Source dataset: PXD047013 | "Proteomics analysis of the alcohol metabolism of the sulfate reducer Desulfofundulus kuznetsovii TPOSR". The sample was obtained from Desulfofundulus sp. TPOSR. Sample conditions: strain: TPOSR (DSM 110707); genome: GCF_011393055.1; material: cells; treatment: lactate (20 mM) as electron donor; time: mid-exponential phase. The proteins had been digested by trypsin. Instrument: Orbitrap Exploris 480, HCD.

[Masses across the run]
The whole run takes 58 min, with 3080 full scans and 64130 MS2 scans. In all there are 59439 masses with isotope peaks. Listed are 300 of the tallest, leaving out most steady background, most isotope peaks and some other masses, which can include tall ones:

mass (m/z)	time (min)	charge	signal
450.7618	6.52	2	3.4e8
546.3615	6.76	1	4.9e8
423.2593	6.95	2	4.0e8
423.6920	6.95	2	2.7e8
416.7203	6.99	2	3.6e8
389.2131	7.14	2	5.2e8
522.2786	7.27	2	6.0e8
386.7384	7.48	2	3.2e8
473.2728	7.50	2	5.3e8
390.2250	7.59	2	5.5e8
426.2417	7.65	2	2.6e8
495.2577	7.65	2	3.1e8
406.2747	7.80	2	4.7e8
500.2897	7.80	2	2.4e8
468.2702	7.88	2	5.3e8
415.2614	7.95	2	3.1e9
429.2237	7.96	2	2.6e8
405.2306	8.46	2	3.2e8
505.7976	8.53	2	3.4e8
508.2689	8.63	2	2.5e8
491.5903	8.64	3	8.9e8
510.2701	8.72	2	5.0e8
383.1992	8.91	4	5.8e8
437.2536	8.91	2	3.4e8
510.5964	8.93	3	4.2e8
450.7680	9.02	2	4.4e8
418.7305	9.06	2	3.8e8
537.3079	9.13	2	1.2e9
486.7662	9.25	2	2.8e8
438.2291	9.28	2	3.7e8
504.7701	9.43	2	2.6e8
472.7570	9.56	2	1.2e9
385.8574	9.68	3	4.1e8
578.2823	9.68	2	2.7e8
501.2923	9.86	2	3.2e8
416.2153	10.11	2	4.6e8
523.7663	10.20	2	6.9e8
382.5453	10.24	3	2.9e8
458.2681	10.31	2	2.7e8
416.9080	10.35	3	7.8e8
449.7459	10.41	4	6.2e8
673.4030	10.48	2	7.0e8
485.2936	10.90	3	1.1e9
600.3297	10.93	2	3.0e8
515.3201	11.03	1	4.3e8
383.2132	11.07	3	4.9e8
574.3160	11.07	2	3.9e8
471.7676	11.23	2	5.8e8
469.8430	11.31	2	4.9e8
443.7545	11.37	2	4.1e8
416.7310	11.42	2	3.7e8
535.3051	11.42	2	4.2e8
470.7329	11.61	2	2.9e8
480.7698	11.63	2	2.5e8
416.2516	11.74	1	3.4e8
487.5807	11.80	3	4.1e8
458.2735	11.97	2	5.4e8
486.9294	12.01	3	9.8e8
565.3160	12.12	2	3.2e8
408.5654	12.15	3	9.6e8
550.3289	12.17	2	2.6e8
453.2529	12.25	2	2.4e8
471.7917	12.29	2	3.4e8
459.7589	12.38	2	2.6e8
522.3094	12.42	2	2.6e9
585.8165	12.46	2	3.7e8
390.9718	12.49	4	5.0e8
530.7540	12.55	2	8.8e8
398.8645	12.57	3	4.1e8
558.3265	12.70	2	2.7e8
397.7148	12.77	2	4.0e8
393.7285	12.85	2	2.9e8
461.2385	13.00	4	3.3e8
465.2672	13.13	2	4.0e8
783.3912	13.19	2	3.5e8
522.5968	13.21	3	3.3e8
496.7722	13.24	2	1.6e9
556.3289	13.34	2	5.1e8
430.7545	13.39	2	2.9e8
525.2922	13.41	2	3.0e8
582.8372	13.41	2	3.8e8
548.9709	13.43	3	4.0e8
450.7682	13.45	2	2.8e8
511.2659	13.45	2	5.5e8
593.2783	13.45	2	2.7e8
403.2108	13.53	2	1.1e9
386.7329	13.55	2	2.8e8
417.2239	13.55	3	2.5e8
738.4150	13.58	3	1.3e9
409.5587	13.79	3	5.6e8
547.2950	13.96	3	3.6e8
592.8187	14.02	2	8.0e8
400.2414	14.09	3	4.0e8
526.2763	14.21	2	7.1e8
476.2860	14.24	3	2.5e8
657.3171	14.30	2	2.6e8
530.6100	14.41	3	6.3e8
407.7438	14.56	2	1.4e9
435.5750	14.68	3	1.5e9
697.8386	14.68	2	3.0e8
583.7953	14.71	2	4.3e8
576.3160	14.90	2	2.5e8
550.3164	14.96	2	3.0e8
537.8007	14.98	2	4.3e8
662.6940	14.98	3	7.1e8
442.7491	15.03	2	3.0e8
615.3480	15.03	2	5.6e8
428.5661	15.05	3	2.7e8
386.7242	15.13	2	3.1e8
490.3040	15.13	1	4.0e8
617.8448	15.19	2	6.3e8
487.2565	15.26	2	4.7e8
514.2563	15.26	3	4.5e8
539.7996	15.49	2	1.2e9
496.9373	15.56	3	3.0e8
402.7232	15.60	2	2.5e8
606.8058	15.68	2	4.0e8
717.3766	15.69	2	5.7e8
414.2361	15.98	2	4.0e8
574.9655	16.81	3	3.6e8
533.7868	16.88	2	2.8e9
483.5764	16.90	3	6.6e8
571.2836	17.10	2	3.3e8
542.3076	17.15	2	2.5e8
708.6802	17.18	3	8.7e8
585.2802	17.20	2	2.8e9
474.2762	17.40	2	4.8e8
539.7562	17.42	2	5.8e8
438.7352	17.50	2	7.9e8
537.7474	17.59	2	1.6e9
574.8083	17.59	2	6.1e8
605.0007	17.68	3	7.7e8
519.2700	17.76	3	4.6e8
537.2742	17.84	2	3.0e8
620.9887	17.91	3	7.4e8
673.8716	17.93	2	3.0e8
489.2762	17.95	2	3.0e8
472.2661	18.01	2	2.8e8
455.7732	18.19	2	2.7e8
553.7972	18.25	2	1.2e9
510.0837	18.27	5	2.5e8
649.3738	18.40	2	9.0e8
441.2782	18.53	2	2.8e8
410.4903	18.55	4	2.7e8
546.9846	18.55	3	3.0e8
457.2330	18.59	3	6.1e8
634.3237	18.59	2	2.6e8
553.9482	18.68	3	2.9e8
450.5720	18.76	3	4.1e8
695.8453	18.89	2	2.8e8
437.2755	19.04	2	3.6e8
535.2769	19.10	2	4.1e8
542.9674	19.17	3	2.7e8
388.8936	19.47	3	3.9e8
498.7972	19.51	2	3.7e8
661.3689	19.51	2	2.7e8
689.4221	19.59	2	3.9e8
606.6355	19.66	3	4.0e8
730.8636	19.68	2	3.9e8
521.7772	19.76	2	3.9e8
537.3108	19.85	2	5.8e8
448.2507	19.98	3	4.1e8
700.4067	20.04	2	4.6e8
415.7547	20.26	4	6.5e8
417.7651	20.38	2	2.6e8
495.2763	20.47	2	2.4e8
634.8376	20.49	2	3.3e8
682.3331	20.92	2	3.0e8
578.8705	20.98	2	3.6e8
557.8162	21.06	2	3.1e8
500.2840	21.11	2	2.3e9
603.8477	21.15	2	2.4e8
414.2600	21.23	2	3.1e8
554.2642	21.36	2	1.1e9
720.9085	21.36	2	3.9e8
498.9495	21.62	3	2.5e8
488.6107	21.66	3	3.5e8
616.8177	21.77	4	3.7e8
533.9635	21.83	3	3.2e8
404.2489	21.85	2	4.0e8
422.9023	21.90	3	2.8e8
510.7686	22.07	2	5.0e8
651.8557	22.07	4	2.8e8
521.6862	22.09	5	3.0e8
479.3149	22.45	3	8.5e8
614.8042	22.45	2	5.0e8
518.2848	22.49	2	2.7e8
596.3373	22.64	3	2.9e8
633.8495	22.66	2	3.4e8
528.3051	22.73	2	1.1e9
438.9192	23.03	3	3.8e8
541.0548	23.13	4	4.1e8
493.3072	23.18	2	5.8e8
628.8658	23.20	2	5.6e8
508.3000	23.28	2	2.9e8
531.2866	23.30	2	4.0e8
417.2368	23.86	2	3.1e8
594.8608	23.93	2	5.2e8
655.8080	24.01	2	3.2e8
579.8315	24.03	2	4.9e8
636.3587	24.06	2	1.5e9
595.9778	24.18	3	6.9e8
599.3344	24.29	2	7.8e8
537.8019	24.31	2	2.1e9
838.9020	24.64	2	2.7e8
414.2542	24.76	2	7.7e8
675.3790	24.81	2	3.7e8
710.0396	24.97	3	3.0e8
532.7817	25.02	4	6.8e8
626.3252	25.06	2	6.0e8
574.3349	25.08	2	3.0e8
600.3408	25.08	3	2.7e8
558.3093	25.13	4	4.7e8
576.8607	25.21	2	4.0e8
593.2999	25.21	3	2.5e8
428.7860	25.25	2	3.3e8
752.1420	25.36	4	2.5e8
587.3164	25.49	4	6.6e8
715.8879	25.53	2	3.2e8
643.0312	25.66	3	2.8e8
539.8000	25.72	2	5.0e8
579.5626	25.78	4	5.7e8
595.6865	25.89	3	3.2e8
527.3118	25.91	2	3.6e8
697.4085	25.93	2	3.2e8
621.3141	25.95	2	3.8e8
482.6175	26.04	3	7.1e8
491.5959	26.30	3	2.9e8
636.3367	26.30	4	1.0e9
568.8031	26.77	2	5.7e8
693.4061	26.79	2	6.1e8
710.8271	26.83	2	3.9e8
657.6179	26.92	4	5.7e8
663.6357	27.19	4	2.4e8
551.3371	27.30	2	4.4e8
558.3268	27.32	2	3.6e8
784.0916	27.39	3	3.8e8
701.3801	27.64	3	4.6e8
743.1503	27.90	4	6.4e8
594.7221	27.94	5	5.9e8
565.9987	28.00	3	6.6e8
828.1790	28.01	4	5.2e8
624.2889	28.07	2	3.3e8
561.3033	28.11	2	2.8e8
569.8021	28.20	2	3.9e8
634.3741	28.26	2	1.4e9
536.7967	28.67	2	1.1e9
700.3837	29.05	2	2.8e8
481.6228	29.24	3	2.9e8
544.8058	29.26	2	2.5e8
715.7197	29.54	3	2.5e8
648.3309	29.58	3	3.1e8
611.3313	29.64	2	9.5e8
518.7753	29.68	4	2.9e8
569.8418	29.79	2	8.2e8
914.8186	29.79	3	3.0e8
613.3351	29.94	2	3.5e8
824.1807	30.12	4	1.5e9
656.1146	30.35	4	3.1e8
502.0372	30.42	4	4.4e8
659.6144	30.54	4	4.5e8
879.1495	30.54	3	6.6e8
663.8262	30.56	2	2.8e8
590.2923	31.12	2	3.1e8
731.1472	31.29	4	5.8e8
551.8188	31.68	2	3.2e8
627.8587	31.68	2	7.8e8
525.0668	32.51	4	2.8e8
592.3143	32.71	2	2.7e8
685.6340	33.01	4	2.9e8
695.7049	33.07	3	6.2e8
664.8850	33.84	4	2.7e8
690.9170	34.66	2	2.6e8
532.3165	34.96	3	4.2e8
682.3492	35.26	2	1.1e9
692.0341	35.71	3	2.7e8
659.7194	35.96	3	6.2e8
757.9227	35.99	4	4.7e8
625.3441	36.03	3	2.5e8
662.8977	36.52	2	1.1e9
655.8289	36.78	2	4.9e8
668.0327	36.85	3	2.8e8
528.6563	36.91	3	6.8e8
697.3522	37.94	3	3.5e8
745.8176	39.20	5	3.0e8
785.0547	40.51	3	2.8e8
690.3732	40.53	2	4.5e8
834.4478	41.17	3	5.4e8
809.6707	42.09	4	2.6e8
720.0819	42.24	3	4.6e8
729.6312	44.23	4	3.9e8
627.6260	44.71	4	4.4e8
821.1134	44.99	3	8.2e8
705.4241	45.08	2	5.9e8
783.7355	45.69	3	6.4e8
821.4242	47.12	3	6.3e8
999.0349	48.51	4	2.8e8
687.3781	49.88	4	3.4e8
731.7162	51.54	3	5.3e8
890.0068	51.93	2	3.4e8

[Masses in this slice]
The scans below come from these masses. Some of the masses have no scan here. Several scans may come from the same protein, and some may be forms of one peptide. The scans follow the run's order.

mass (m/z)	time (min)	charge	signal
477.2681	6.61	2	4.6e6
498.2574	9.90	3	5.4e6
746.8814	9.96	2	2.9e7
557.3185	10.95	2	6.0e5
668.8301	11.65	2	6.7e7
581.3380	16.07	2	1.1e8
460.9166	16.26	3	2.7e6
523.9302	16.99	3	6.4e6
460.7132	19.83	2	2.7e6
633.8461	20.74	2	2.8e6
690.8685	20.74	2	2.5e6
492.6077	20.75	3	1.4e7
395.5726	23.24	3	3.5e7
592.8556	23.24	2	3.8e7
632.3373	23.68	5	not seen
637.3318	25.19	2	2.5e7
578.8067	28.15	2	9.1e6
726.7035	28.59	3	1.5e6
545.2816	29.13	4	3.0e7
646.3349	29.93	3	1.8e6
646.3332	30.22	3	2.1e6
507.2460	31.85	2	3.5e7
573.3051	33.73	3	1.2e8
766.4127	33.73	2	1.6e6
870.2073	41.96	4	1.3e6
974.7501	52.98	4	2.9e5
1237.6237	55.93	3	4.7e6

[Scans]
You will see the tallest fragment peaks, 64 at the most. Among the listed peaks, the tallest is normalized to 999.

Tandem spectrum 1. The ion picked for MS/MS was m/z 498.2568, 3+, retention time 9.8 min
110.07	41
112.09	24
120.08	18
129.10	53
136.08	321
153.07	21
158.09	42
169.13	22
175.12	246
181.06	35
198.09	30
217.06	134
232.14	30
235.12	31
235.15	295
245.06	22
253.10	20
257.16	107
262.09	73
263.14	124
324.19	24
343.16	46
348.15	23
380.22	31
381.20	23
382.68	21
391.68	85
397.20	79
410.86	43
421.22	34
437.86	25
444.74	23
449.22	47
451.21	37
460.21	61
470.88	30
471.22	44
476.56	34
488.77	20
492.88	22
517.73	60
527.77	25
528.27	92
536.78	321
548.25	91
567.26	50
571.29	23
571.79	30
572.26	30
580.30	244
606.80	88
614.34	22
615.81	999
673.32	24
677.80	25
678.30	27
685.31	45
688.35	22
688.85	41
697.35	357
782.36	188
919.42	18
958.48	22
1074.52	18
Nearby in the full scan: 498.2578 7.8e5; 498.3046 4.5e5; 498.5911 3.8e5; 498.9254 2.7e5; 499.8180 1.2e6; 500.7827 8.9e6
Putative IDs:
  VYASPSEQTAAGRR: 99%
From: Tryptophan synthase beta chain (trpB, A0A1M6HEH4, Desulfofundulus thermosubterraneus)
Interpreted peaks:
- 112.09: immonium R-NH3
- 136.08: immonium Y
- 158.09: y1-NH3
- 175.12: y1
- 235.15: a2
- 263.14: b2
- 380.22: y7++
- 444.74: y8++
- 527.77: y10-H2O++
- 528.27: y10-NH3++
- 536.78: y10++
- 571.29: y11-H2O++
- 571.79: y11-NH3++
- 580.30: y11++
- 614.34: y6-NH3
- 615.81: y12++
- 688.35: y13-H2O++
- 697.35: y13++

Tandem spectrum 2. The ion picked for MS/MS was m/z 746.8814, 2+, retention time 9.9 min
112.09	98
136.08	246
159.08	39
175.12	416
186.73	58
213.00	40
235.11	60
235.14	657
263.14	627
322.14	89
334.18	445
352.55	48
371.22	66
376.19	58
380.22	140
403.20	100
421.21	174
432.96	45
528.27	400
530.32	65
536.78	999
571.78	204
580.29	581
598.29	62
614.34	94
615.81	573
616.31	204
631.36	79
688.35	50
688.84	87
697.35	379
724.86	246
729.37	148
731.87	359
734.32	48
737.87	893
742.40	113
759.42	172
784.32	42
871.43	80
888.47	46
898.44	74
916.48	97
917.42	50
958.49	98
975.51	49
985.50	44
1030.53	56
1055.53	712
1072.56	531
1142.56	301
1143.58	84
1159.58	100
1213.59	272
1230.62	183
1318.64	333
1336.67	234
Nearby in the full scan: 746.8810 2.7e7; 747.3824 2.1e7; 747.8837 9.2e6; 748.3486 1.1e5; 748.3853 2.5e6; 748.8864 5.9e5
The same neutral mass as scan 1, in a different charge state and at about the same time. The peaks in common include scan 1's b2, y1, y7++, y10++, y11++, y12++ and y13++.
Putative IDs:
  VYASPSEQTAAGRR: 99%
From: Tryptophan synthase beta chain (trpB, A0A1M6HEH4, Desulfofundulus thermosubterraneus)
Interpreted peaks:
- 112.09: immonium R-NH3
- 136.08: immonium Y
- 159.08: internal-AS
- 175.12: y1
- 235.14: a2
- 263.14: b2
- 322.14: internal-YAS
- 334.18: b3
- 371.22: y3-NH3
- 380.22: y7++
- 403.20: b4-H2O
- 421.21: b4
- 528.27: y10-NH3++
- 530.32: y5
- 536.78: y10++
- 571.78: y11-NH3++
- 580.29: y11++
- 614.34: y6-NH3
- 615.81: y12++
- 631.36: y6
- 688.35: y13-H2O++
- 688.84: y13-NH3++
- 697.35: y13++
- 734.32: b7
- 737.87: p-H2O++
- 742.40: y7-NH3
- 759.42: y7
- 871.43: y8-NH3
- 888.47: y8
- 975.51: y9
- 1055.53: y10-NH3
- 1072.56: y10
- 1142.56: y11-NH3
- 1159.58: y11
- 1213.59: y12-NH3
- 1230.62: y12
- 1318.64: b13

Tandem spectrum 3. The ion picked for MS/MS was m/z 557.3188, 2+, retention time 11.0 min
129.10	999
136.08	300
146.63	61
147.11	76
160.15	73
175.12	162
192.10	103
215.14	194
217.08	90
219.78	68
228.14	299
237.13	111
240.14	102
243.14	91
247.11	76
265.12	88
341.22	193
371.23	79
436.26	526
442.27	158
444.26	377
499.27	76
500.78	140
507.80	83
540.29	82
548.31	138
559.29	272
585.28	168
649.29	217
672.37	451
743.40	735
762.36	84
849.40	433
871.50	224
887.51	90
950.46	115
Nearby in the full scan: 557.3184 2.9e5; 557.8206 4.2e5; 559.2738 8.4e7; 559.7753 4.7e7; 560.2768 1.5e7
Putative IDs:
  LEKALDTPAR: 99%
From: Tryptophan synthase beta chain (trpB, A0A1M6HEH4, Desulfofundulus thermosubterraneus)
Interpreted peaks:
- 175.12: y1
- 215.14: a2
- 217.08: internal-DT
- 243.14: b2
- 371.23: b3
- 436.26: y8++
- 442.27: b4
- 444.26: y4
- 500.78: y9++
- 548.31: p-H2O++
- 559.29: y5
- 672.37: y6
- 743.40: y7
- 871.50: y8

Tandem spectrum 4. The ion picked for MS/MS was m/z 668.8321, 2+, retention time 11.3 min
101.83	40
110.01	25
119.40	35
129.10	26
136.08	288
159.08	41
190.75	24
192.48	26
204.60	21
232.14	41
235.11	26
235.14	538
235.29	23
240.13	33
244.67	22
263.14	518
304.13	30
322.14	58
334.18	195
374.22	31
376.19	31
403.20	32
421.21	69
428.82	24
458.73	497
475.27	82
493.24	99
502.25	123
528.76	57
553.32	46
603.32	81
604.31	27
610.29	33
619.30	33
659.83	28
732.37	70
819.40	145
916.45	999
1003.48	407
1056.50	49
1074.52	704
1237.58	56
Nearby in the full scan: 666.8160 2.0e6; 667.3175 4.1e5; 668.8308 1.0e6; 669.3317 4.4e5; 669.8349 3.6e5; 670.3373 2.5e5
Compared with scan 2, this peptide measures about 156.10 Da lighter. Recurring here: scan 2's b2, b3 and b4. Moved by the same mass: that scan's y5 to 374.22 (y4 here), y6 to 475.27 (y5 here), y7 to 603.32 (y6 here), y8 to 732.37 (y7 here), y10 to 916.45 (y9 here).
Putative IDs:
  VYASPSEQTAAGR: 99%
From: Tryptophan synthase beta chain (trpB, A0A1M6HEH4, Desulfofundulus thermosubterraneus)
Interpreted peaks:
- 136.08: immonium Y
- 159.08: internal-AS
- 232.14: y2
- 235.14: a2
- 263.14: b2
- 304.13: internal-YAS-H2O
- 322.14: internal-YAS
- 334.18: b3
- 374.22: y4
- 403.20: b4-H2O
- 421.21: b4
- 458.73: y9++
- 475.27: y5
- 493.24: y10-H2O++
- 502.25: y10++
- 528.76: y11-H2O++
- 603.32: y6
- 610.29: y12-H2O++
- 619.30: y12++
- 659.83: p-H2O++
- 732.37: y7
- 819.40: y8
- 916.45: y9
- 1003.48: y10
- 1056.50: y11-H2O
- 1074.52: y11
- 1237.58: y12

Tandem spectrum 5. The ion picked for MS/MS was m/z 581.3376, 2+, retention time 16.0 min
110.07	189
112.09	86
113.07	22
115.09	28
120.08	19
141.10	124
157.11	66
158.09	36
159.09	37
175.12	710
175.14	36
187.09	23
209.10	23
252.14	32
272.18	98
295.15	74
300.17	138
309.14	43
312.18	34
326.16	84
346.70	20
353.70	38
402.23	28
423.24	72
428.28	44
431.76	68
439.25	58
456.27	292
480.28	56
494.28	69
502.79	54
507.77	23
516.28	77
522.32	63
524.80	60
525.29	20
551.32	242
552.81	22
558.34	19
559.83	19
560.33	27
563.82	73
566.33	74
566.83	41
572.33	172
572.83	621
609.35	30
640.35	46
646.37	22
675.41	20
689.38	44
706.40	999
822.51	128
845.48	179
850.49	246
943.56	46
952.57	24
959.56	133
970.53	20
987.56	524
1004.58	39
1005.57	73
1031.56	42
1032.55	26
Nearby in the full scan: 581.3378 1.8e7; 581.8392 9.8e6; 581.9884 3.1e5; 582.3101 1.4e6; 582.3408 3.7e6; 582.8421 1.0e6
Putative IDs:
  LWRPSPLHR: 99%
From: Tryptophan synthase beta chain (trpB, A0A1M6HEH4, Desulfofundulus thermosubterraneus)
Interpreted peaks:
- 110.07: immonium H
- 112.09: immonium R-NH3
- 157.11: y1-H2O
- 158.09: y1-NH3
- 159.09: immonium W
- 175.12: y1
- 272.18: a2
- 295.15: y2-NH3
- 300.17: b2
- 312.18: y2
- 353.70: y6++
- 423.24: y7-NH3++
- 428.28: a3
- 431.76: y7++
- 439.25: b3-NH3
- 456.27: b3
- 494.28: b8++
- 516.28: y8-NH3++
- 522.32: y4
- 524.80: y8++
- 572.33: p-H2O++
- 572.83: p-NH3++
- 609.35: y5
- 640.35: b5
- 689.38: y6-NH3
- 706.40: y6
- 845.48: y7-NH3
- 850.49: b7
- 959.56: a8
- 970.53: b8-NH3
- 987.56: b8
- 1031.56: y8-NH3

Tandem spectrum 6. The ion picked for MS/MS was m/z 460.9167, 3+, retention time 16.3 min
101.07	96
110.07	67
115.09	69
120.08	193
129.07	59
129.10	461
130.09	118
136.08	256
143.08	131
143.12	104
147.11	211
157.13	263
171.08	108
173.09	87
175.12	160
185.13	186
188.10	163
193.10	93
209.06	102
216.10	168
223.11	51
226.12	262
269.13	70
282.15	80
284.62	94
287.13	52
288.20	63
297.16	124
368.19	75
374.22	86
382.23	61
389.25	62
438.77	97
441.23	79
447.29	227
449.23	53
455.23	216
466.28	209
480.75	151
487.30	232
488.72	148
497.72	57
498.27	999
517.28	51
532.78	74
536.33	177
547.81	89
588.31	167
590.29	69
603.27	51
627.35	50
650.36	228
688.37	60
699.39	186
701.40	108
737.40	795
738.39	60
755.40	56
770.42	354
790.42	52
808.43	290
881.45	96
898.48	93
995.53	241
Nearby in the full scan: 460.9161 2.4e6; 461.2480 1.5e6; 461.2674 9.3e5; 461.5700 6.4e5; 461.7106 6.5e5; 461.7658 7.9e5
Putative IDs:
  NTAVPQAYFNKK: 99%
From: Tryptophan synthase beta chain (trpB, A0A1M6HEH4, Desulfofundulus thermosubterraneus)
Interpreted peaks:
- 101.07: immonium Q
- 120.08: immonium F
- 129.10: y1-H2O
- 130.09: y1-NH3
- 136.08: immonium Y
- 147.11: y1
- 188.10: a2
- 216.10: b2
- 269.13: b3-H2O
- 287.13: b3
- 297.16: internal-PQA
- 368.19: b4-H2O
- 389.25: y3
- 441.23: y7-NH3++
- 455.23: p-NH3+++
- 498.27: y8++
- 536.33: y4
- 547.81: y9++
- 699.39: y5
- 770.42: y6
- 881.45: y7-NH3
- 898.48: y7
- 995.53: y8

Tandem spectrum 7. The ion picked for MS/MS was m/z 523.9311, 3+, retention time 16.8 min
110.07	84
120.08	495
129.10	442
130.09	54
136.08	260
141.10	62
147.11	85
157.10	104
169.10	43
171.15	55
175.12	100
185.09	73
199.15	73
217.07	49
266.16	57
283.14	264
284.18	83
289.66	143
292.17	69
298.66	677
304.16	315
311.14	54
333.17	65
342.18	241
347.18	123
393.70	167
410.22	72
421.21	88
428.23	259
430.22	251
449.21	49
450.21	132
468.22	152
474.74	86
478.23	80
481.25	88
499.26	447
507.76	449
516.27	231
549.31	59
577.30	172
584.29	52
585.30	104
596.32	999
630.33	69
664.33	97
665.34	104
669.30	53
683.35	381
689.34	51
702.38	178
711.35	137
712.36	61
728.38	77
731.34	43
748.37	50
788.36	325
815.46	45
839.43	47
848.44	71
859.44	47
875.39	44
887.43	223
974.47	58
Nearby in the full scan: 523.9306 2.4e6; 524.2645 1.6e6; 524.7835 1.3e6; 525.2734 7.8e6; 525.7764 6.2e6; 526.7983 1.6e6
Putative IDs:
  FYKYEGVSPAGSHK: 99%
From: Tryptophan synthase beta chain (trpB, A0A1M6HEH4, Desulfofundulus thermosubterraneus)
Interpreted peaks:
- 110.07: immonium H
- 120.08: immonium F
- 129.10: y1-H2O
- 130.09: y1-NH3
- 136.08: immonium Y
- 141.10: internal-PA-CO
- 147.11: y1
- 157.10: internal-GV
- 169.10: internal-PA
- 185.09: internal-SP
- 266.16: y2-H2O
- 283.14: a2
- 284.18: y2
- 289.66: y6-H2O++
- 292.17: internal-YK
- 298.66: y6++
- 311.14: b2
- 333.17: y7-H2O++
- 342.18: y7++
- 410.22: y4-H2O
- 428.23: y4
- 478.23: internal-KYEG
- 481.25: y5-H2O
- 499.26: y5
- 584.29: b4-H2O
- 596.32: y6
- 630.33: y12++
- 665.34: y7-H2O
- 683.35: y7
- 731.34: b5
- 788.36: b6
- 859.44: a7
- 887.43: b7
- 974.47: b8

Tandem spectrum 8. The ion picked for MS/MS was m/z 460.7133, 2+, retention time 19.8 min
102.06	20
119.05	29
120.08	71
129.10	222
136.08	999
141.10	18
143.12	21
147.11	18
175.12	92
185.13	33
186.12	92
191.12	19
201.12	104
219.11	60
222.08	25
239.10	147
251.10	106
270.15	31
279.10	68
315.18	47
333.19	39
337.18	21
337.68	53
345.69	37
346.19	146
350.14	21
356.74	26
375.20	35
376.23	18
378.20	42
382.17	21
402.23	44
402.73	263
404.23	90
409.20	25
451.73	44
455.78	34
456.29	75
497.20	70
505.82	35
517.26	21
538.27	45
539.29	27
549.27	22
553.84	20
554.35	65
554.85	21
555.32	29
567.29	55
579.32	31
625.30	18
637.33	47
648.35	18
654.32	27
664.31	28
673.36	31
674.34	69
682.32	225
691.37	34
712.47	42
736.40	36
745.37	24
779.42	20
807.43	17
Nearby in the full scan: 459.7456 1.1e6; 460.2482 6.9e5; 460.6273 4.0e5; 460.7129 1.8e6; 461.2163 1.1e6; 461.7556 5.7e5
Putative IDs:
  GKFAYDYG: 95%
From: Tryptophan synthase beta chain (trpB, A0A1M6HEH4, Desulfofundulus thermosubterraneus)
Interpreted peaks:
- 120.08: immonium F
- 136.08: immonium Y
- 186.12: b2
- 191.12: internal-FA-CO
- 219.11: internal-FA
- 239.10: y2
- 251.10: internal-YD-CO
- 279.10: internal-YD
- 315.18: b3-H2O
- 333.19: b3
- 350.14: internal-AYD
- 376.23: a4
- 382.17: internal-FAY
- 404.23: b4
- 497.20: internal-FAYD
- 567.29: b5
- 664.31: b6-H2O
- 682.32: b6

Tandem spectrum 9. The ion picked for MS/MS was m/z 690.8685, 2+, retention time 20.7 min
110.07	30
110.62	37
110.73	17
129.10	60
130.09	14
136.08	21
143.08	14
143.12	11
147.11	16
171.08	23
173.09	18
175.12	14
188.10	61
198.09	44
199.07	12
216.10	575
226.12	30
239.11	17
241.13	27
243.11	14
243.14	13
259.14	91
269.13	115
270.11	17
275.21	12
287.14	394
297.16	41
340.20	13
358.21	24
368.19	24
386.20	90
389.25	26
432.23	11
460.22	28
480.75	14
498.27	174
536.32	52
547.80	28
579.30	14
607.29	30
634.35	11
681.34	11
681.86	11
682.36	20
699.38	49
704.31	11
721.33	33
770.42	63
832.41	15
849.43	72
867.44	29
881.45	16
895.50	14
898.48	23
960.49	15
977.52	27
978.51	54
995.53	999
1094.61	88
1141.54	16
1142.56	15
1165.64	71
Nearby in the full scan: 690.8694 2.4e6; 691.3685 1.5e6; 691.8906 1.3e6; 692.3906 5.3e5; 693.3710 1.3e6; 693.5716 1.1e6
Same neutral mass as scan 6, at another charge, but 4 min later. Recurring here: that scan's y3, y4, y5, y6, y7, y8, y8++ and y9++.
Putative IDs:
  NTAVPQAYFNKK: 99%
From: Tryptophan synthase beta chain (trpB, A0A1M6HEH4, Desulfofundulus thermosubterraneus)
Interpreted peaks:
- 129.10: y1-H2O
- 130.09: y1-NH3
- 136.08: immonium Y
- 147.11: y1
- 173.09: internal-TA
- 188.10: a2
- 198.09: b2-H2O
- 199.07: b2-NH3
- 216.10: b2
- 226.12: internal-PQ
- 243.14: internal-NK
- 259.14: a3
- 269.13: b3-H2O
- 270.11: b3-NH3
- 275.21: y2
- 287.14: b3
- 297.16: internal-PQA
- 358.21: a4
- 368.19: b4-H2O
- 386.20: b4
- 389.25: y3
- 460.22: internal-PQAY
- 498.27: y8++
- 536.32: y4
- 547.80: y9++
- 607.29: internal-PQAYF
- 681.86: p-H2O++
- 699.38: y5
- 721.33: internal-PQAYFN
- 770.42: y6
- 881.45: y7-NH3
- 898.48: y7
- 978.51: y8-NH3
- 995.53: y8
- 1094.61: y9
- 1165.64: y10

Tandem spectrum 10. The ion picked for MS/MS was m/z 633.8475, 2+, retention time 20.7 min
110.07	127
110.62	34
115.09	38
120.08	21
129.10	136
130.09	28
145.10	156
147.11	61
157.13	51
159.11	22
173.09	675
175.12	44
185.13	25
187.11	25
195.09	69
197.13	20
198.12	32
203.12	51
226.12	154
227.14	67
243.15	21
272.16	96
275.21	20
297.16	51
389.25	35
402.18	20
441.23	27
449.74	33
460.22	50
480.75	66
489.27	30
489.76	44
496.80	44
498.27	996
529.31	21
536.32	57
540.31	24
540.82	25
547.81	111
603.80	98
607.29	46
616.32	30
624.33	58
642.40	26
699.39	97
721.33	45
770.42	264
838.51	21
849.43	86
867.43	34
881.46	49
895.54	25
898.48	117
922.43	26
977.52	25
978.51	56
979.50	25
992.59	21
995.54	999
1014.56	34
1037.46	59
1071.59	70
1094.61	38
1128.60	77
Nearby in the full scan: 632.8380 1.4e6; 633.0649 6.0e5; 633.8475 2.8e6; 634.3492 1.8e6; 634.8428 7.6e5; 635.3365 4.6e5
Compared with scan 9, this peptide measures about 114.04 Da lighter. The two peak together, so the shorter may have broken off the longer in the ion source. Shared peaks include that scan's y4, y5, y6, y7, y8, y8++, y9 and y9++. Moved by the same mass: that scan's b3 to 173.09 (b2 here), b4 to 272.16 (b3 here).
Putative IDs:
  TAVPQAYFNKK: 99%
From: Tryptophan synthase beta chain (trpB, A0A1M6HEH4, Desulfofundulus thermosubterraneus)
Interpreted peaks:
- 120.08: immonium F
- 129.10: y1-H2O
- 130.09: y1-NH3
- 145.10: a2
- 147.11: y1
- 173.09: b2
- 197.13: internal-VP
- 198.12: internal-PQ-CO
- 226.12: internal-PQ
- 243.15: internal-NK
- 272.16: b3
- 275.21: y2
- 297.16: internal-PQA
- 389.25: y3
- 441.23: y7-NH3++
- 449.74: y7++
- 460.22: internal-PQAY
- 489.76: y8-NH3++
- 498.27: y8++
- 536.32: y4
- 547.81: y9++
- 607.29: internal-PQAYF
- 699.39: y5
- 721.33: internal-PQAYFN
- 770.42: y6
- 881.46: y7-NH3
- 898.48: y7
- 978.51: y8-NH3
- 995.54: y8
- 1094.61: y9

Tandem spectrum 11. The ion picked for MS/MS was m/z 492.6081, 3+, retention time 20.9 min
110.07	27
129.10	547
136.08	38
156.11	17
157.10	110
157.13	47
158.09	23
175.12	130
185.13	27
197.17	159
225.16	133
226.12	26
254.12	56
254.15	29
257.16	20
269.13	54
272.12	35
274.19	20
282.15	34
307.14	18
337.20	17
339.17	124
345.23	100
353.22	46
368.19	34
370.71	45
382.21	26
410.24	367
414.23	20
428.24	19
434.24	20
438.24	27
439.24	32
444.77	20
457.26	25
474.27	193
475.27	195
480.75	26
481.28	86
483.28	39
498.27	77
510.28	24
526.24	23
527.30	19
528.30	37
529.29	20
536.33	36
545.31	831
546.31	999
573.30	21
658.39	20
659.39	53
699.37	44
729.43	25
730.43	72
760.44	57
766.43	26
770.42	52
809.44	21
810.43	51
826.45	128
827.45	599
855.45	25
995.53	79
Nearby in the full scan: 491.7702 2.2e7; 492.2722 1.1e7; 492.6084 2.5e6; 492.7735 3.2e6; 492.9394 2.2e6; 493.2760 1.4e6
Putative IDs:
  LNT[Dehydrated]AVPQAYFNKK: 35%
  other: 65%
From: Tryptophan synthase beta chain (trpB, A0A1M6HEH4, Desulfofundulus thermosubterraneus), if the peptide is right
Interpreted peaks:
- 129.10: y1-H2O
- 136.08: immonium Y
- 382.21: b4
- 481.28: b5
- 498.27: y8++
- 770.42: y6
- 995.53: y8

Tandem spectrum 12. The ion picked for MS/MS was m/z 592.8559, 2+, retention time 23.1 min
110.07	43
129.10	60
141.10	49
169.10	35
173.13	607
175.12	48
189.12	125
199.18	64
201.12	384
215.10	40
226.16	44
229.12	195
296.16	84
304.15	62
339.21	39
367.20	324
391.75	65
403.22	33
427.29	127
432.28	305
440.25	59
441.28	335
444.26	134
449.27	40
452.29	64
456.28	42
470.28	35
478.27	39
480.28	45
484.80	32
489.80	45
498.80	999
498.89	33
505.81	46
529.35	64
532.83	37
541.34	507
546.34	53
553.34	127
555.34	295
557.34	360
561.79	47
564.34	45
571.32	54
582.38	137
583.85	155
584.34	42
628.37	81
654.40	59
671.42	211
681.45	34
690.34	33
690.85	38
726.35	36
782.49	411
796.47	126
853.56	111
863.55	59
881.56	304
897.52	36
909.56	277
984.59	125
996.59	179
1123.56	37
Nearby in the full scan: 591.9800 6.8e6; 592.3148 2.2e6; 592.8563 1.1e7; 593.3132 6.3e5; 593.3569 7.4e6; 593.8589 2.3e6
Putative IDs:
  SLSRLPKVDLG: 99%
From: Tryptophan synthase beta chain (trpB, A0A1M6HEH4, Desulfofundulus thermosubterraneus)
Interpreted peaks:
- 173.13: a2
- 189.12: y2
- 201.12: b2
- 215.10: internal-VD
- 226.16: internal-PK
- 229.12: internal-DL
- 304.15: y3
- 391.75: b7++
- 403.22: y4
- 432.28: b8-H2O++
- 440.25: internal-PKVD
- 441.28: b8++
- 444.26: b4
- 456.28: internal-KVDL
- 489.80: b9-H2O++
- 498.80: b9++
- 529.35: a5
- 546.34: b10-H2O++
- 553.34: internal-PKVDL
- 555.34: b10++
- 557.34: b5
- 583.85: p-H2O++
- 584.34: p-NH3++
- 628.37: y6
- 654.40: b6
- 782.49: b7
- 853.56: a8
- 863.55: b8-H2O
- 881.56: b8
- 984.59: y9
- 996.59: b9

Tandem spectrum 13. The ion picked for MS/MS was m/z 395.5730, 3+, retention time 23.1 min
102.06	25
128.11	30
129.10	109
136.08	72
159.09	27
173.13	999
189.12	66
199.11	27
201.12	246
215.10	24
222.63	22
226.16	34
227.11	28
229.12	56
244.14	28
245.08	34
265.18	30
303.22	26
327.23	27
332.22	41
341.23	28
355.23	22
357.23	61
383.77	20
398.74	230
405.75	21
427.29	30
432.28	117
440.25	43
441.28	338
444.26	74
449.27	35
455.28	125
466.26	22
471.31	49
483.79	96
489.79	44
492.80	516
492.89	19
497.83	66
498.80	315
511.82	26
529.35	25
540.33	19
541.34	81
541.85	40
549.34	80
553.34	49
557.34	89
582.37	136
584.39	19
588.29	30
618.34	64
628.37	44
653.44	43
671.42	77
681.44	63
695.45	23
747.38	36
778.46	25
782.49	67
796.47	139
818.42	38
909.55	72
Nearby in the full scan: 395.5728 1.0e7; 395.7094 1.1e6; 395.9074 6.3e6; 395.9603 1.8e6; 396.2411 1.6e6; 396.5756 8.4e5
Same neutral mass as scan 12, in a different charge state and at about the same time. Recurring here: that scan's b2, b4, b5, b7, b8++, b9++, y2 and y6.
Putative IDs:
  SLSRLPKVDLG: 99%
From: Tryptophan synthase beta chain (trpB, A0A1M6HEH4, Desulfofundulus thermosubterraneus)
Interpreted peaks:
- 173.13: a2
- 189.12: y2
- 201.12: b2
- 215.10: internal-VD
- 222.63: b4++
- 226.16: internal-PK
- 229.12: internal-DL
- 244.14: internal-SR
- 357.23: internal-LSR
- 432.28: b8-H2O++
- 440.25: internal-PKVD
- 441.28: b8++
- 444.26: b4
- 483.79: y9-H2O++
- 489.79: b9-H2O++
- 492.80: y9++
- 498.80: b9++
- 529.35: a5
- 540.33: y10-H2O++
- 549.34: y10++
- 553.34: internal-PKVDL
- 557.34: b5
- 628.37: y6
- 782.49: b7

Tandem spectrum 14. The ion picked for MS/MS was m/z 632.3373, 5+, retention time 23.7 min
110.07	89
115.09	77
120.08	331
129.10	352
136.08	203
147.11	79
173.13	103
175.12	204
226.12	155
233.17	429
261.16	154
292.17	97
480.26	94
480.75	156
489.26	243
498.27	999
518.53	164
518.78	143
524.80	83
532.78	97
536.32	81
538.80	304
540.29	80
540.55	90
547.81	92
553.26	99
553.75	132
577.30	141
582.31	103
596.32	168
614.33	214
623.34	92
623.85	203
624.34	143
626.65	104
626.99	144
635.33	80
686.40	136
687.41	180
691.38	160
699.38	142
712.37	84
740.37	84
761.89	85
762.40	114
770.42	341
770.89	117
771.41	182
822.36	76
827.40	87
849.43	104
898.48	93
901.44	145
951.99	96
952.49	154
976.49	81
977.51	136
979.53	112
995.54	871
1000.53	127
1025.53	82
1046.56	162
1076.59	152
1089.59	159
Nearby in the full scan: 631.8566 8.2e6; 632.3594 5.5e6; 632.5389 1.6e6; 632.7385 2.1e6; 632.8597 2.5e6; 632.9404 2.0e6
Against scan 6, the neutral mass is about 1776.92 Da heavier. The peaks in common include scan 6's y1, y4, y6, y7, y8, y8++ and y9++.
Putative IDs:
  IFYKYEGVSPAGSHKLNTAVPQAYFNKK: 90%
From: Tryptophan synthase beta chain (trpB, A0A1M6HEH4, Desulfofundulus thermosubterraneus)
Interpreted peaks:
- 110.07: immonium H
- 120.08: immonium F
- 129.10: y1-H2O
- 136.08: immonium Y
- 147.11: y1
- 226.12: internal-PAG
- 233.17: a2
- 261.16: b2
- 498.27: y8++
- 536.32: y4
- 547.81: y9++
- 770.42: y6
- 827.40: b6-NH3
- 898.48: y7
- 901.44: b7
- 995.54: y8

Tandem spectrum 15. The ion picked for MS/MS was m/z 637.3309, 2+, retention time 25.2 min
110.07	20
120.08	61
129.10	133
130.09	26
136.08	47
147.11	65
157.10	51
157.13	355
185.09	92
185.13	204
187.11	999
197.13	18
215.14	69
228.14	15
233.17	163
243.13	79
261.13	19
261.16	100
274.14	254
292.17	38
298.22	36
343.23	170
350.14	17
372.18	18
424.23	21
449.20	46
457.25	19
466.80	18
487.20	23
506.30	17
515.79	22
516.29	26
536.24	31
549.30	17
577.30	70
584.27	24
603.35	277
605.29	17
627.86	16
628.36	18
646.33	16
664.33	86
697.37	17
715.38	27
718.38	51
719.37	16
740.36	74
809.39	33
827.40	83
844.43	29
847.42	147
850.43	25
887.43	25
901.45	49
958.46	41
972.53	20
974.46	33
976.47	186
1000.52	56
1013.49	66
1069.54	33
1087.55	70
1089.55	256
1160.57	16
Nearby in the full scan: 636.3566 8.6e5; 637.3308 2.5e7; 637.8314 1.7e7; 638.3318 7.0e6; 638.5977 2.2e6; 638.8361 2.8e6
Putative IDs:
  IFYKYEGVSPA: 99%
From: Tryptophan synthase beta chain (trpB, A0A1M6HEH4, Desulfofundulus thermosubterraneus)
Interpreted peaks:
- 120.08: immonium F
- 129.10: internal-GV-CO
- 136.08: immonium Y
- 157.10: internal-GV
- 185.09: internal-SP
- 187.11: y2
- 233.17: a2
- 261.16: b2
- 274.14: y3
- 292.17: internal-YK
- 350.14: internal-YEG
- 424.23: b3
- 449.20: internal-YEGV
- 584.27: internal-YKYE
- 697.37: b5-H2O
- 715.38: b5
- 827.40: b6-NH3
- 844.43: b6
- 850.43: y8
- 901.45: b7
- 972.53: a8
- 1000.52: b8
- 1013.49: y9
- 1069.54: b9-H2O
- 1087.55: b9
- 1160.57: y10

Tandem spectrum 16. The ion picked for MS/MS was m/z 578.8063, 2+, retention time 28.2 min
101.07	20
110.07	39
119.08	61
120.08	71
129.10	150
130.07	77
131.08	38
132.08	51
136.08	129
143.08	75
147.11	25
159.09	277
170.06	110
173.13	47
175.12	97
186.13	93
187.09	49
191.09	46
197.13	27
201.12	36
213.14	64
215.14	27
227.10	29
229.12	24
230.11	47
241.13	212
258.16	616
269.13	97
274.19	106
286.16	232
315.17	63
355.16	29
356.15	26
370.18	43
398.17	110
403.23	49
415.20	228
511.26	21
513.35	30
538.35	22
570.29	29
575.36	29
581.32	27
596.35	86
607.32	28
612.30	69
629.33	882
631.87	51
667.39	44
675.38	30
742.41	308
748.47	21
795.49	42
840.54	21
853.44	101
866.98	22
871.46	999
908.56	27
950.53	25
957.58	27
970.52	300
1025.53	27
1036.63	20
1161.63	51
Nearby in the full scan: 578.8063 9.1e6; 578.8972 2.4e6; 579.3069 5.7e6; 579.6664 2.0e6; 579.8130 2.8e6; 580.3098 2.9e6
Putative IDs:
  WVEIPEEVR: 99%
From: Tryptophan synthase beta chain (trpB, A0A1M6HEH4, Desulfofundulus thermosubterraneus)
Interpreted peaks:
- 159.09: immonium W
- 175.12: y1
- 201.12: internal-VE-CO
- 227.10: internal-PE
- 229.12: internal-VE
- 258.16: a2
- 274.19: y2
- 286.16: b2
- 315.17: y5++
- 356.15: internal-PEE
- 403.23: y3
- 415.20: b3
- 570.29: p-NH3++
- 607.32: b5-H2O
- 612.30: y5-NH3
- 629.33: y5
- 742.41: y6
- 853.44: y7-H2O
- 871.46: y7
- 970.52: y8

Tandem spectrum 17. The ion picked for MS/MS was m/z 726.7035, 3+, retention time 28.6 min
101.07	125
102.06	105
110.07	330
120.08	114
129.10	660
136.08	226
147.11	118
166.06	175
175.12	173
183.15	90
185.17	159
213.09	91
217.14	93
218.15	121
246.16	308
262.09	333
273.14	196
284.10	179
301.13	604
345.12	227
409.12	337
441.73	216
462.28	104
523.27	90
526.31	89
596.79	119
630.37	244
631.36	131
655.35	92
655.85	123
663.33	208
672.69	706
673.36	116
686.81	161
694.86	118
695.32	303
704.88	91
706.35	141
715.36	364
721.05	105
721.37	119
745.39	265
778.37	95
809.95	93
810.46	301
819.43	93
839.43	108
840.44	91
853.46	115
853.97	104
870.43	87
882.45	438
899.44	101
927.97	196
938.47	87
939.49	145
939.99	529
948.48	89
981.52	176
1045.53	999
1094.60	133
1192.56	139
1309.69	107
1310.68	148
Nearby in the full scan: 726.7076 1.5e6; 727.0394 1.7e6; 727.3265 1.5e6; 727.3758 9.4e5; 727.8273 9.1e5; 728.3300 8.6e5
Putative IDs: unassigned

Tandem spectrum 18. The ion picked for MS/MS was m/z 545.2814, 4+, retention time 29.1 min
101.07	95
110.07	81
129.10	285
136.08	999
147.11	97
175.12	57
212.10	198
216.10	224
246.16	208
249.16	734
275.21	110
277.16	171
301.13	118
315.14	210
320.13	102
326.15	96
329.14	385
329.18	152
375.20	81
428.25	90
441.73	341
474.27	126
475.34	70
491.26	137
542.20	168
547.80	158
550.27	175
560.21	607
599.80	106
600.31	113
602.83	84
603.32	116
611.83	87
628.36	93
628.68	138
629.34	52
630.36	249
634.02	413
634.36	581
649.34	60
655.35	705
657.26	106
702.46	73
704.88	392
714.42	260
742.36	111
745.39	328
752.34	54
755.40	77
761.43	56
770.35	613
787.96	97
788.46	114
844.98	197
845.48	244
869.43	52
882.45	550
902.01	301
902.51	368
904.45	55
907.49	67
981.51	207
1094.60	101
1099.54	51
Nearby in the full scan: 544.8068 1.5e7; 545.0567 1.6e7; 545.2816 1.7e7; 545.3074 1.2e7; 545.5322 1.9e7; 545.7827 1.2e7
Putative IDs: no peptide assigned

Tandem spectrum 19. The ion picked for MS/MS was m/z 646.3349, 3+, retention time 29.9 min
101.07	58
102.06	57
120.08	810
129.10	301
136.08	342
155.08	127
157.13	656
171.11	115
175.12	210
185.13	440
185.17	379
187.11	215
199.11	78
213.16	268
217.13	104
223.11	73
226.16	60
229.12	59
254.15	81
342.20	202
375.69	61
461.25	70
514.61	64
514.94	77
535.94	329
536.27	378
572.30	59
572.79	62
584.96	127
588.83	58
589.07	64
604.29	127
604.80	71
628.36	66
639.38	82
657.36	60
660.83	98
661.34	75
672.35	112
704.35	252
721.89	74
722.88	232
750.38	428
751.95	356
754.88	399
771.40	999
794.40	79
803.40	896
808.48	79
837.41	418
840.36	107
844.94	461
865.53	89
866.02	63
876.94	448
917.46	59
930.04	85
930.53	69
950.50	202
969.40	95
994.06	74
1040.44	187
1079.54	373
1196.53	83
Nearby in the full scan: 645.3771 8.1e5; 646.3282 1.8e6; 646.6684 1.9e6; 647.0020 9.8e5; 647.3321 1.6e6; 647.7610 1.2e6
Putative IDs:
  AIFPTSLIEQEM[Oxidation]TRER: 90%
From: Tryptophan synthase beta chain (trpB, A0A1M6HEH4, Desulfofundulus thermosubterraneus)
Interpreted peaks:
- 101.07: immonium Q
- 102.06: immonium E
- 120.08: immonium F
- 157.13: a2
- 175.12: y1
- 185.13: b2
- 535.94: y13+++
- 536.27: y13+++ 13C
- 584.96: y14+++
- 604.29: y9++
- 660.83: y10++
- 672.35: y11-CH4SO++
- 704.35: y11++
- 722.88: y12-CH4SO++
- 754.88: y12++
- 771.40: y13-CH4SO++
- 794.40: y13-H2O++
- 803.40: y13++
- 844.94: y14-CH4SO++
- 876.94: y14++

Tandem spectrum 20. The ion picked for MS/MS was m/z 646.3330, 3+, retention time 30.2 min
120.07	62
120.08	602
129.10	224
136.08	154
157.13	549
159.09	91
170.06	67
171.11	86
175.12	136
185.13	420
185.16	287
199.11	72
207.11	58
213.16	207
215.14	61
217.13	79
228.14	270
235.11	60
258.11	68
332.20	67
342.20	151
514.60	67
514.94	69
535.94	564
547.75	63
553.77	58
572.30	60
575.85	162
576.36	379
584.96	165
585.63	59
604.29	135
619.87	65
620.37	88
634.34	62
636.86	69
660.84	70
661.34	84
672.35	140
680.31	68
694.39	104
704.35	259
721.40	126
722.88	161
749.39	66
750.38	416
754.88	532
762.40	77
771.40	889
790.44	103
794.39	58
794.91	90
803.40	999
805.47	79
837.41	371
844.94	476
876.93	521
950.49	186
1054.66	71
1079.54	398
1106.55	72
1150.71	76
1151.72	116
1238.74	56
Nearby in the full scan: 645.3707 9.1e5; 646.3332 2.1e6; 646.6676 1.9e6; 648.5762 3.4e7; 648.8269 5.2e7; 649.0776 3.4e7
The same precursor as scan 19 and at about the same time. The peaks in common include scan 19's y9++, y10++, y11++, y12++, y13++, y13+++, y14++ and y14+++.
Putative IDs:
  AIFPTSLIEQEM[Oxidation]TRER: 99%
From: Tryptophan synthase beta chain (trpB, A0A1M6HEH4, Desulfofundulus thermosubterraneus)
Interpreted peaks:
- 120.08: immonium F
- 157.13: a2
- 175.12: y1
- 185.13: b2
- 332.20: b3
- 535.94: y13+++
- 547.75: y8++
- 584.96: y14+++
- 604.29: y9++
- 660.84: y10++
- 661.34: y10++ 13C
- 672.35: y11-CH4SO++
- 704.35: y11++
- 722.88: y12-CH4SO++
- 754.88: y12++
- 771.40: y13-CH4SO++
- 794.39: y13-H2O++
- 803.40: y13++
- 844.94: y14-CH4SO++
- 876.93: y14++

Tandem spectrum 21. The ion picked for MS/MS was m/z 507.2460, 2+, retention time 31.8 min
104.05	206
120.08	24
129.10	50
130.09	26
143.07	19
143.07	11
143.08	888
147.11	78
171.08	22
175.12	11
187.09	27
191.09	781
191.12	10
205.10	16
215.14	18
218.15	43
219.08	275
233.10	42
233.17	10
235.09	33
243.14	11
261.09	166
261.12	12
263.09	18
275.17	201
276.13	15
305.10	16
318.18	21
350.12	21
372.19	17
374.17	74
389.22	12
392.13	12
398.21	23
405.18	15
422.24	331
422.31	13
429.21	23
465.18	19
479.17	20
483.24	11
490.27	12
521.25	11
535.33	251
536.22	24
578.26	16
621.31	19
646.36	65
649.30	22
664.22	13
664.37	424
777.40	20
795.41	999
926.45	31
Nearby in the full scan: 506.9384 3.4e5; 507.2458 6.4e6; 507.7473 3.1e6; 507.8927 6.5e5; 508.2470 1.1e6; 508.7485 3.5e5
Putative IDs:
  SMMEIFGAK: 99%
From: Tryptophan synthase beta chain (trpB, A0A1M6HEH4, Desulfofundulus thermosubterraneus)
Interpreted peaks:
- 104.05: immonium M
- 120.08: immonium F
- 129.10: y1-H2O
- 130.09: y1-NH3
- 147.11: y1
- 191.09: a2
- 205.10: internal-FG
- 215.14: internal-EI-CO
- 218.15: y2
- 219.08: b2
- 233.10: internal-ME-CO
- 235.09: internal-MM-CO
- 243.14: internal-EI
- 261.09: internal-ME
- 263.09: internal-MM
- 275.17: y3
- 276.13: internal-FGA
- 318.18: internal-IFG
- 350.12: b3
- 392.13: internal-MME
- 398.21: y7++
- 422.24: y4
- 479.17: b4
- 535.33: y5
- 646.36: y6-H2O
- 664.37: y6
- 777.40: y7-H2O
- 795.41: y7
- 926.45: y8

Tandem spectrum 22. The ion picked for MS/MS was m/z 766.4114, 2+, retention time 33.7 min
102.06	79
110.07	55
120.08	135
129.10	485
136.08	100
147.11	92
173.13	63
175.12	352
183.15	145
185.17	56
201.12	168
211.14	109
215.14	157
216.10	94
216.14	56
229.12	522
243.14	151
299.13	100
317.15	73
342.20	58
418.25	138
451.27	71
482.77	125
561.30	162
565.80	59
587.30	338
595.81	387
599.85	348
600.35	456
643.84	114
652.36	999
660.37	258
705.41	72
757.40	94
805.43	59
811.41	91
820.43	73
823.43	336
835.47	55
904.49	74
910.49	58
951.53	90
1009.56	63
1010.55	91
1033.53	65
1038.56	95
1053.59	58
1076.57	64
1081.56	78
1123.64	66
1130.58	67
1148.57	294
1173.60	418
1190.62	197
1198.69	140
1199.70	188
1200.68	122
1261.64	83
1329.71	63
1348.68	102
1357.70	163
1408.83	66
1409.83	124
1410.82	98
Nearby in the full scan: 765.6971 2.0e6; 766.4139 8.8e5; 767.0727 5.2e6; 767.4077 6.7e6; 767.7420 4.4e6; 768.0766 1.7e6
Putative IDs:
  VEIPEEVREIYR: 99%
From: Tryptophan synthase beta chain (trpB, A0A1M6HEH4, Desulfofundulus thermosubterraneus)
Interpreted peaks:
- 102.06: immonium E
- 136.08: immonium Y
- 175.12: y1
- 183.15: internal-IP-CO
- 201.12: a2
- 211.14: internal-IP
- 215.14: internal-EI-CO
- 229.12: b2
- 243.14: internal-EI
- 342.20: b3
- 418.25: y6++
- 451.27: y3
- 482.77: y7++
- 587.30: y9-NH3++
- 595.81: y9++
- 643.84: y10-NH3++
- 652.36: y10++
- 757.40: p-H2O++
- 1081.56: b9
- 1173.60: y9-NH3
- 1190.62: y9
- 1329.71: a11
- 1357.70: b11

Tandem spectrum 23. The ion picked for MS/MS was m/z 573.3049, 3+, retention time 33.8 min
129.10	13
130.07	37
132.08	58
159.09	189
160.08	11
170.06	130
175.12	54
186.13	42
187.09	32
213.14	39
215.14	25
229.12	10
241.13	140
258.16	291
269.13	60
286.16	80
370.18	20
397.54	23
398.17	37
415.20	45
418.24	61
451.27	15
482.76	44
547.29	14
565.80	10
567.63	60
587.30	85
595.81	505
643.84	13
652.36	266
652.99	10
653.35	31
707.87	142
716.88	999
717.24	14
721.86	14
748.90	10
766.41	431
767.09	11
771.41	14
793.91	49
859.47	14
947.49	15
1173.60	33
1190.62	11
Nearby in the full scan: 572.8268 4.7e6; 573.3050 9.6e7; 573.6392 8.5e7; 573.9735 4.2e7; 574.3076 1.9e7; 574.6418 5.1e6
Compared with scan 22, the neutral mass is about 186.08 Da heavier. The two peak together, so the shorter may have broken off the longer in the ion source. Recurring here: scan 22's y1, y3, y6++, y7++, y9, y9++ and y10++. Moved by the same mass: that scan's b2 to 415.20 (b3 here).
Putative IDs:
  WVEIPEEVREIYR: 99%
From: Tryptophan synthase beta chain (trpB, A0A1M6HEH4, Desulfofundulus thermosubterraneus)
Interpreted peaks:
- 159.09: immonium W
- 175.12: y1
- 229.12: internal-VE
- 258.16: a2
- 286.16: b2
- 415.20: b3
- 418.24: y6++
- 451.27: y3
- 482.76: y7++
- 547.29: y8++
- 567.63: p-NH3+++
- 587.30: y9-NH3++
- 595.81: y9++
- 643.84: y10-NH3++
- 652.36: y10++
- 707.87: y11-H2O++
- 716.88: y11++
- 766.41: y12++
- 947.49: y7-NH3
- 1173.60: y9-NH3
- 1190.62: y9

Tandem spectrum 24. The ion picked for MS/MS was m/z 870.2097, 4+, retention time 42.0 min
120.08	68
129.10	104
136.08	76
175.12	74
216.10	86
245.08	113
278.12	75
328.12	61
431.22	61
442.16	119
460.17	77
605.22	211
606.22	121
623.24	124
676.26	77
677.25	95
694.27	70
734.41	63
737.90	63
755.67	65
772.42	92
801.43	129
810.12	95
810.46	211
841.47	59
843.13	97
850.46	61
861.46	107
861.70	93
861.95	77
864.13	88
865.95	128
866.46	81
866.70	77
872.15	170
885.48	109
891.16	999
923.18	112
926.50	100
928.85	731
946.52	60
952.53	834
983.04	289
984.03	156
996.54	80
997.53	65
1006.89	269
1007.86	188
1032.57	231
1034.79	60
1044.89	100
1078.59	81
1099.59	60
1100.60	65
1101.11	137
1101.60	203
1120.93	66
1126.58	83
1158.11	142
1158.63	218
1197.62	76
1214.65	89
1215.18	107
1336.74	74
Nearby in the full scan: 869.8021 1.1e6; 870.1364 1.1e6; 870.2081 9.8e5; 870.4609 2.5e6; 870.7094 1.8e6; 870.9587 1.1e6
Putative IDs:
  EDTNYALGSVLNHVLLHQT[Formyl]VIGLEAREQMAK: 55%
  EDTNYALGSVLNHVLLHQTVIGLEAREQMAK[Formyl]: 5%
  other: 40%
From: Tryptophan synthase beta chain (trpB, A0A1M6HEH4, Desulfofundulus thermosubterraneus), if the peptide is right
Interpreted peaks under the best match:
- 129.10: y1-H2O
- 136.08: immonium Y
- 216.10: internal-TN
- 245.08: b2
- 278.12: internal-NY
- 328.12: b3-H2O
- 442.16: b4-H2O
- 460.17: b4
- 605.22: b5-H2O
- 606.22: b5-NH3
- 623.24: b5
- 676.26: b6-H2O
- 677.25: b6-NH3
- 694.27: b6
- 734.41: y19+++
- 772.42: y20+++
- 801.43: y14++
- 810.12: y21+++
- 810.46: y21+++ 13C
- 843.13: y22+++
- 861.46: b16-H2O++
- 861.95: b16-NH3++
- 865.95: p-NH3++++
- 872.15: y23+++
- 891.16: y24+++
- 926.50: y16++
- 928.85: y25+++
- 952.53: y26+++
- 983.04: y17++
- 1006.89: y27+++
- 1032.57: y18++
- 1044.89: y28+++
- 1078.59: y29+++
- 1101.11: y19++

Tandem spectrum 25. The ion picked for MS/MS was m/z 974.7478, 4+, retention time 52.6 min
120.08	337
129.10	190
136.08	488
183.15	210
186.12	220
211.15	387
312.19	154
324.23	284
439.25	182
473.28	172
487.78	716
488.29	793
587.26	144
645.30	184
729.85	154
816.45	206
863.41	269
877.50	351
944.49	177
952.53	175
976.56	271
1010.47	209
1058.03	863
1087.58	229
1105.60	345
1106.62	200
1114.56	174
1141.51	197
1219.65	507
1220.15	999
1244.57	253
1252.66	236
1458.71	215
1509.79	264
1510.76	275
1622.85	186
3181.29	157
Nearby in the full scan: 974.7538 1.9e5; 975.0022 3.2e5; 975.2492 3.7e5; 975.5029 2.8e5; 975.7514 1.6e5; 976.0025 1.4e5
Putative IDs:
  GKFAYDYGDVAGLTPLLPMYTLGAEFMPPGIHAGGLR: 90%
From: Tryptophan synthase beta chain (trpB, A0A1M6HEH4, Desulfofundulus thermosubterraneus)
Interpreted peaks:
- 120.08: immonium F
- 136.08: immonium Y
- 183.15: internal-PL-CO
- 186.12: b2
- 211.15: internal-PL
- 312.19: internal-LTP
- 439.25: y9++
- 473.28: y5
- 487.78: y10++
- 488.29: y10++ 13C
- 729.85: b14++
- 877.50: y9
- 1058.03: y20++
- 1105.60: y11
- 1114.56: y21++
- 1219.65: y23++
- 1220.15: y23++ 13C
- 1244.57: b12
- 1252.66: y12
- 1458.71: b14
- 1509.79: y15
- 1622.85: y16

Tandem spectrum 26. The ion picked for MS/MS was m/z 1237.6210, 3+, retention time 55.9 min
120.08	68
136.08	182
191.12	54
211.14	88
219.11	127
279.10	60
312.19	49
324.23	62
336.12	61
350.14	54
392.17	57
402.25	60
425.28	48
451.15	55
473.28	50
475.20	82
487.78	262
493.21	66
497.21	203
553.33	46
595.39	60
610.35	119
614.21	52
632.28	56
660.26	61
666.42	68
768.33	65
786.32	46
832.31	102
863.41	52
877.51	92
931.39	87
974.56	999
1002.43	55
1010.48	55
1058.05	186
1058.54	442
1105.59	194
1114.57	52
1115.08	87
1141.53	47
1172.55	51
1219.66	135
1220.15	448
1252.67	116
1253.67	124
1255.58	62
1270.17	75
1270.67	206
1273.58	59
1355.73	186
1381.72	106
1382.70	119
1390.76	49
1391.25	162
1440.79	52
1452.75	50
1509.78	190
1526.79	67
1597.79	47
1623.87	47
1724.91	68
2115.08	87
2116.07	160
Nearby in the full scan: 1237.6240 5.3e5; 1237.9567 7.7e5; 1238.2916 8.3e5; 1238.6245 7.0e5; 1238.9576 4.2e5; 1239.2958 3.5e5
Compared with scan 25, this peptide measures about 185.12 Da lighter. Recurring here: that scan's y9, y10++, y11, y12, y15, y20++, y21++ and y23++. Moved by the same mass: scan 25's b14 to 1273.58 (b12 here).
Putative IDs:
  FAYDYGDVAGLTPLLPMYTLGAEFMPPGIHAGGLR: 99%
From: Tryptophan synthase beta chain (trpB, A0A1M6HEH4, Desulfofundulus thermosubterraneus)
Interpreted peaks:
- 120.08: immonium F
- 136.08: immonium Y
- 191.12: a2
- 211.14: internal-PL
- 219.11: b2
- 279.10: internal-YD
- 312.19: internal-LTP
- 324.23: internal-PLL
- 336.12: internal-DYG
- 350.14: internal-AYD
- 392.17: internal-PMY
- 402.25: y4
- 425.28: internal-LTPL
- 451.15: internal-DYGD
- 473.28: y5
- 487.78: y10++
- 493.21: internal-PMYT
- 497.21: b4
- 610.35: y6
- 632.28: a5
- 660.26: b5
- 832.31: b7
- 877.51: y9
- 931.39: b8
- 974.56: y10
- 1002.43: b9
- 1058.05: y20++
- 1105.59: y11
- 1114.57: y21++
- 1115.08: y21++ 13C
- 1172.55: b11
- 1219.66: y23++
- 1252.67: y12
- 1253.67: y12 13C
- 1255.58: b12-H2O
- 1270.17: y24++
- 1270.67: y24++ 13C
- 1273.58: b12
- 1381.72: y13
- 1390.76: y27++
- 1452.75: y14
- 1509.78: y15
- 2115.08: y20
- 2116.07: y20 13C

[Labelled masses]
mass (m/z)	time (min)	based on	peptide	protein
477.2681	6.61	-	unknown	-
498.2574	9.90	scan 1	VYASPSEQTAAGRR	trpB
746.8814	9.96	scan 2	VYASPSEQTAAGRR	trpB
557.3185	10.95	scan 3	LEKALDTPAR	trpB
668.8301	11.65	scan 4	VYASPSEQTAAGR	trpB
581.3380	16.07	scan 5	LWRPSPLHR	trpB
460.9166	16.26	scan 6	NTAVPQAYFNKK	trpB
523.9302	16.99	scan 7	FYKYEGVSPAGSHK	trpB
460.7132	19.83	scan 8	GKFAYDYG	trpB
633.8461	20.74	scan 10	TAVPQAYFNKK	trpB
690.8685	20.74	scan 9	NTAVPQAYFNKK	trpB
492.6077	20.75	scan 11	LNT[Dehydrated]AVPQAYFNKK (only a guess)	trpB, if the peptide is right
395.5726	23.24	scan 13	SLSRLPKVDLG	trpB
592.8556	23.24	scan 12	SLSRLPKVDLG	trpB
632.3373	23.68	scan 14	IFYKYEGVSPAGSHKLNTAVPQAYFNKK	trpB
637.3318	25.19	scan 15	IFYKYEGVSPA	trpB
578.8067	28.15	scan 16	WVEIPEEVR	trpB
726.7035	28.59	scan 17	unknown	-
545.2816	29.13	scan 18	unknown	-
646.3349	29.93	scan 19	AIFPTSLIEQEM[Oxidation]TRER	trpB
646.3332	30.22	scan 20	AIFPTSLIEQEM[Oxidation]TRER	trpB
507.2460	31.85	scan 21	SMMEIFGAK	trpB
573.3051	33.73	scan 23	WVEIPEEVREIYR	trpB
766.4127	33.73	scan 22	VEIPEEVREIYR	trpB
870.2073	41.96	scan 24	EDTNYALGSVLNHVLLHQT[Formyl]VIGLEAREQMAK (uncertain)	trpB, if the peptide is right
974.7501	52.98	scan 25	GKFAYDYGDVAGLTPLLPMYTLGAEFMPPGIHAGGLR	trpB
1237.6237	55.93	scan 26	FAYDYGDVAGLTPLLPMYTLGAEFMPPGIHAGGLR	trpB

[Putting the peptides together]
- Scans 1, 2, 3, 4, 5, 6, 7, 8, 9, 10, 12, 13, 14, 15, 16, 19, 20, 21, 22, 23, 25 and 26: 18 peptides of Tryptophan synthase beta chain (trpB, A0A1M6HEH4, Desulfofundulus thermosubterraneus). These scans cover residues 47-84, 88-125, 172-194, 303-339 and 444-454 of its 454 residues. Scans 11 and 24 may belong here too.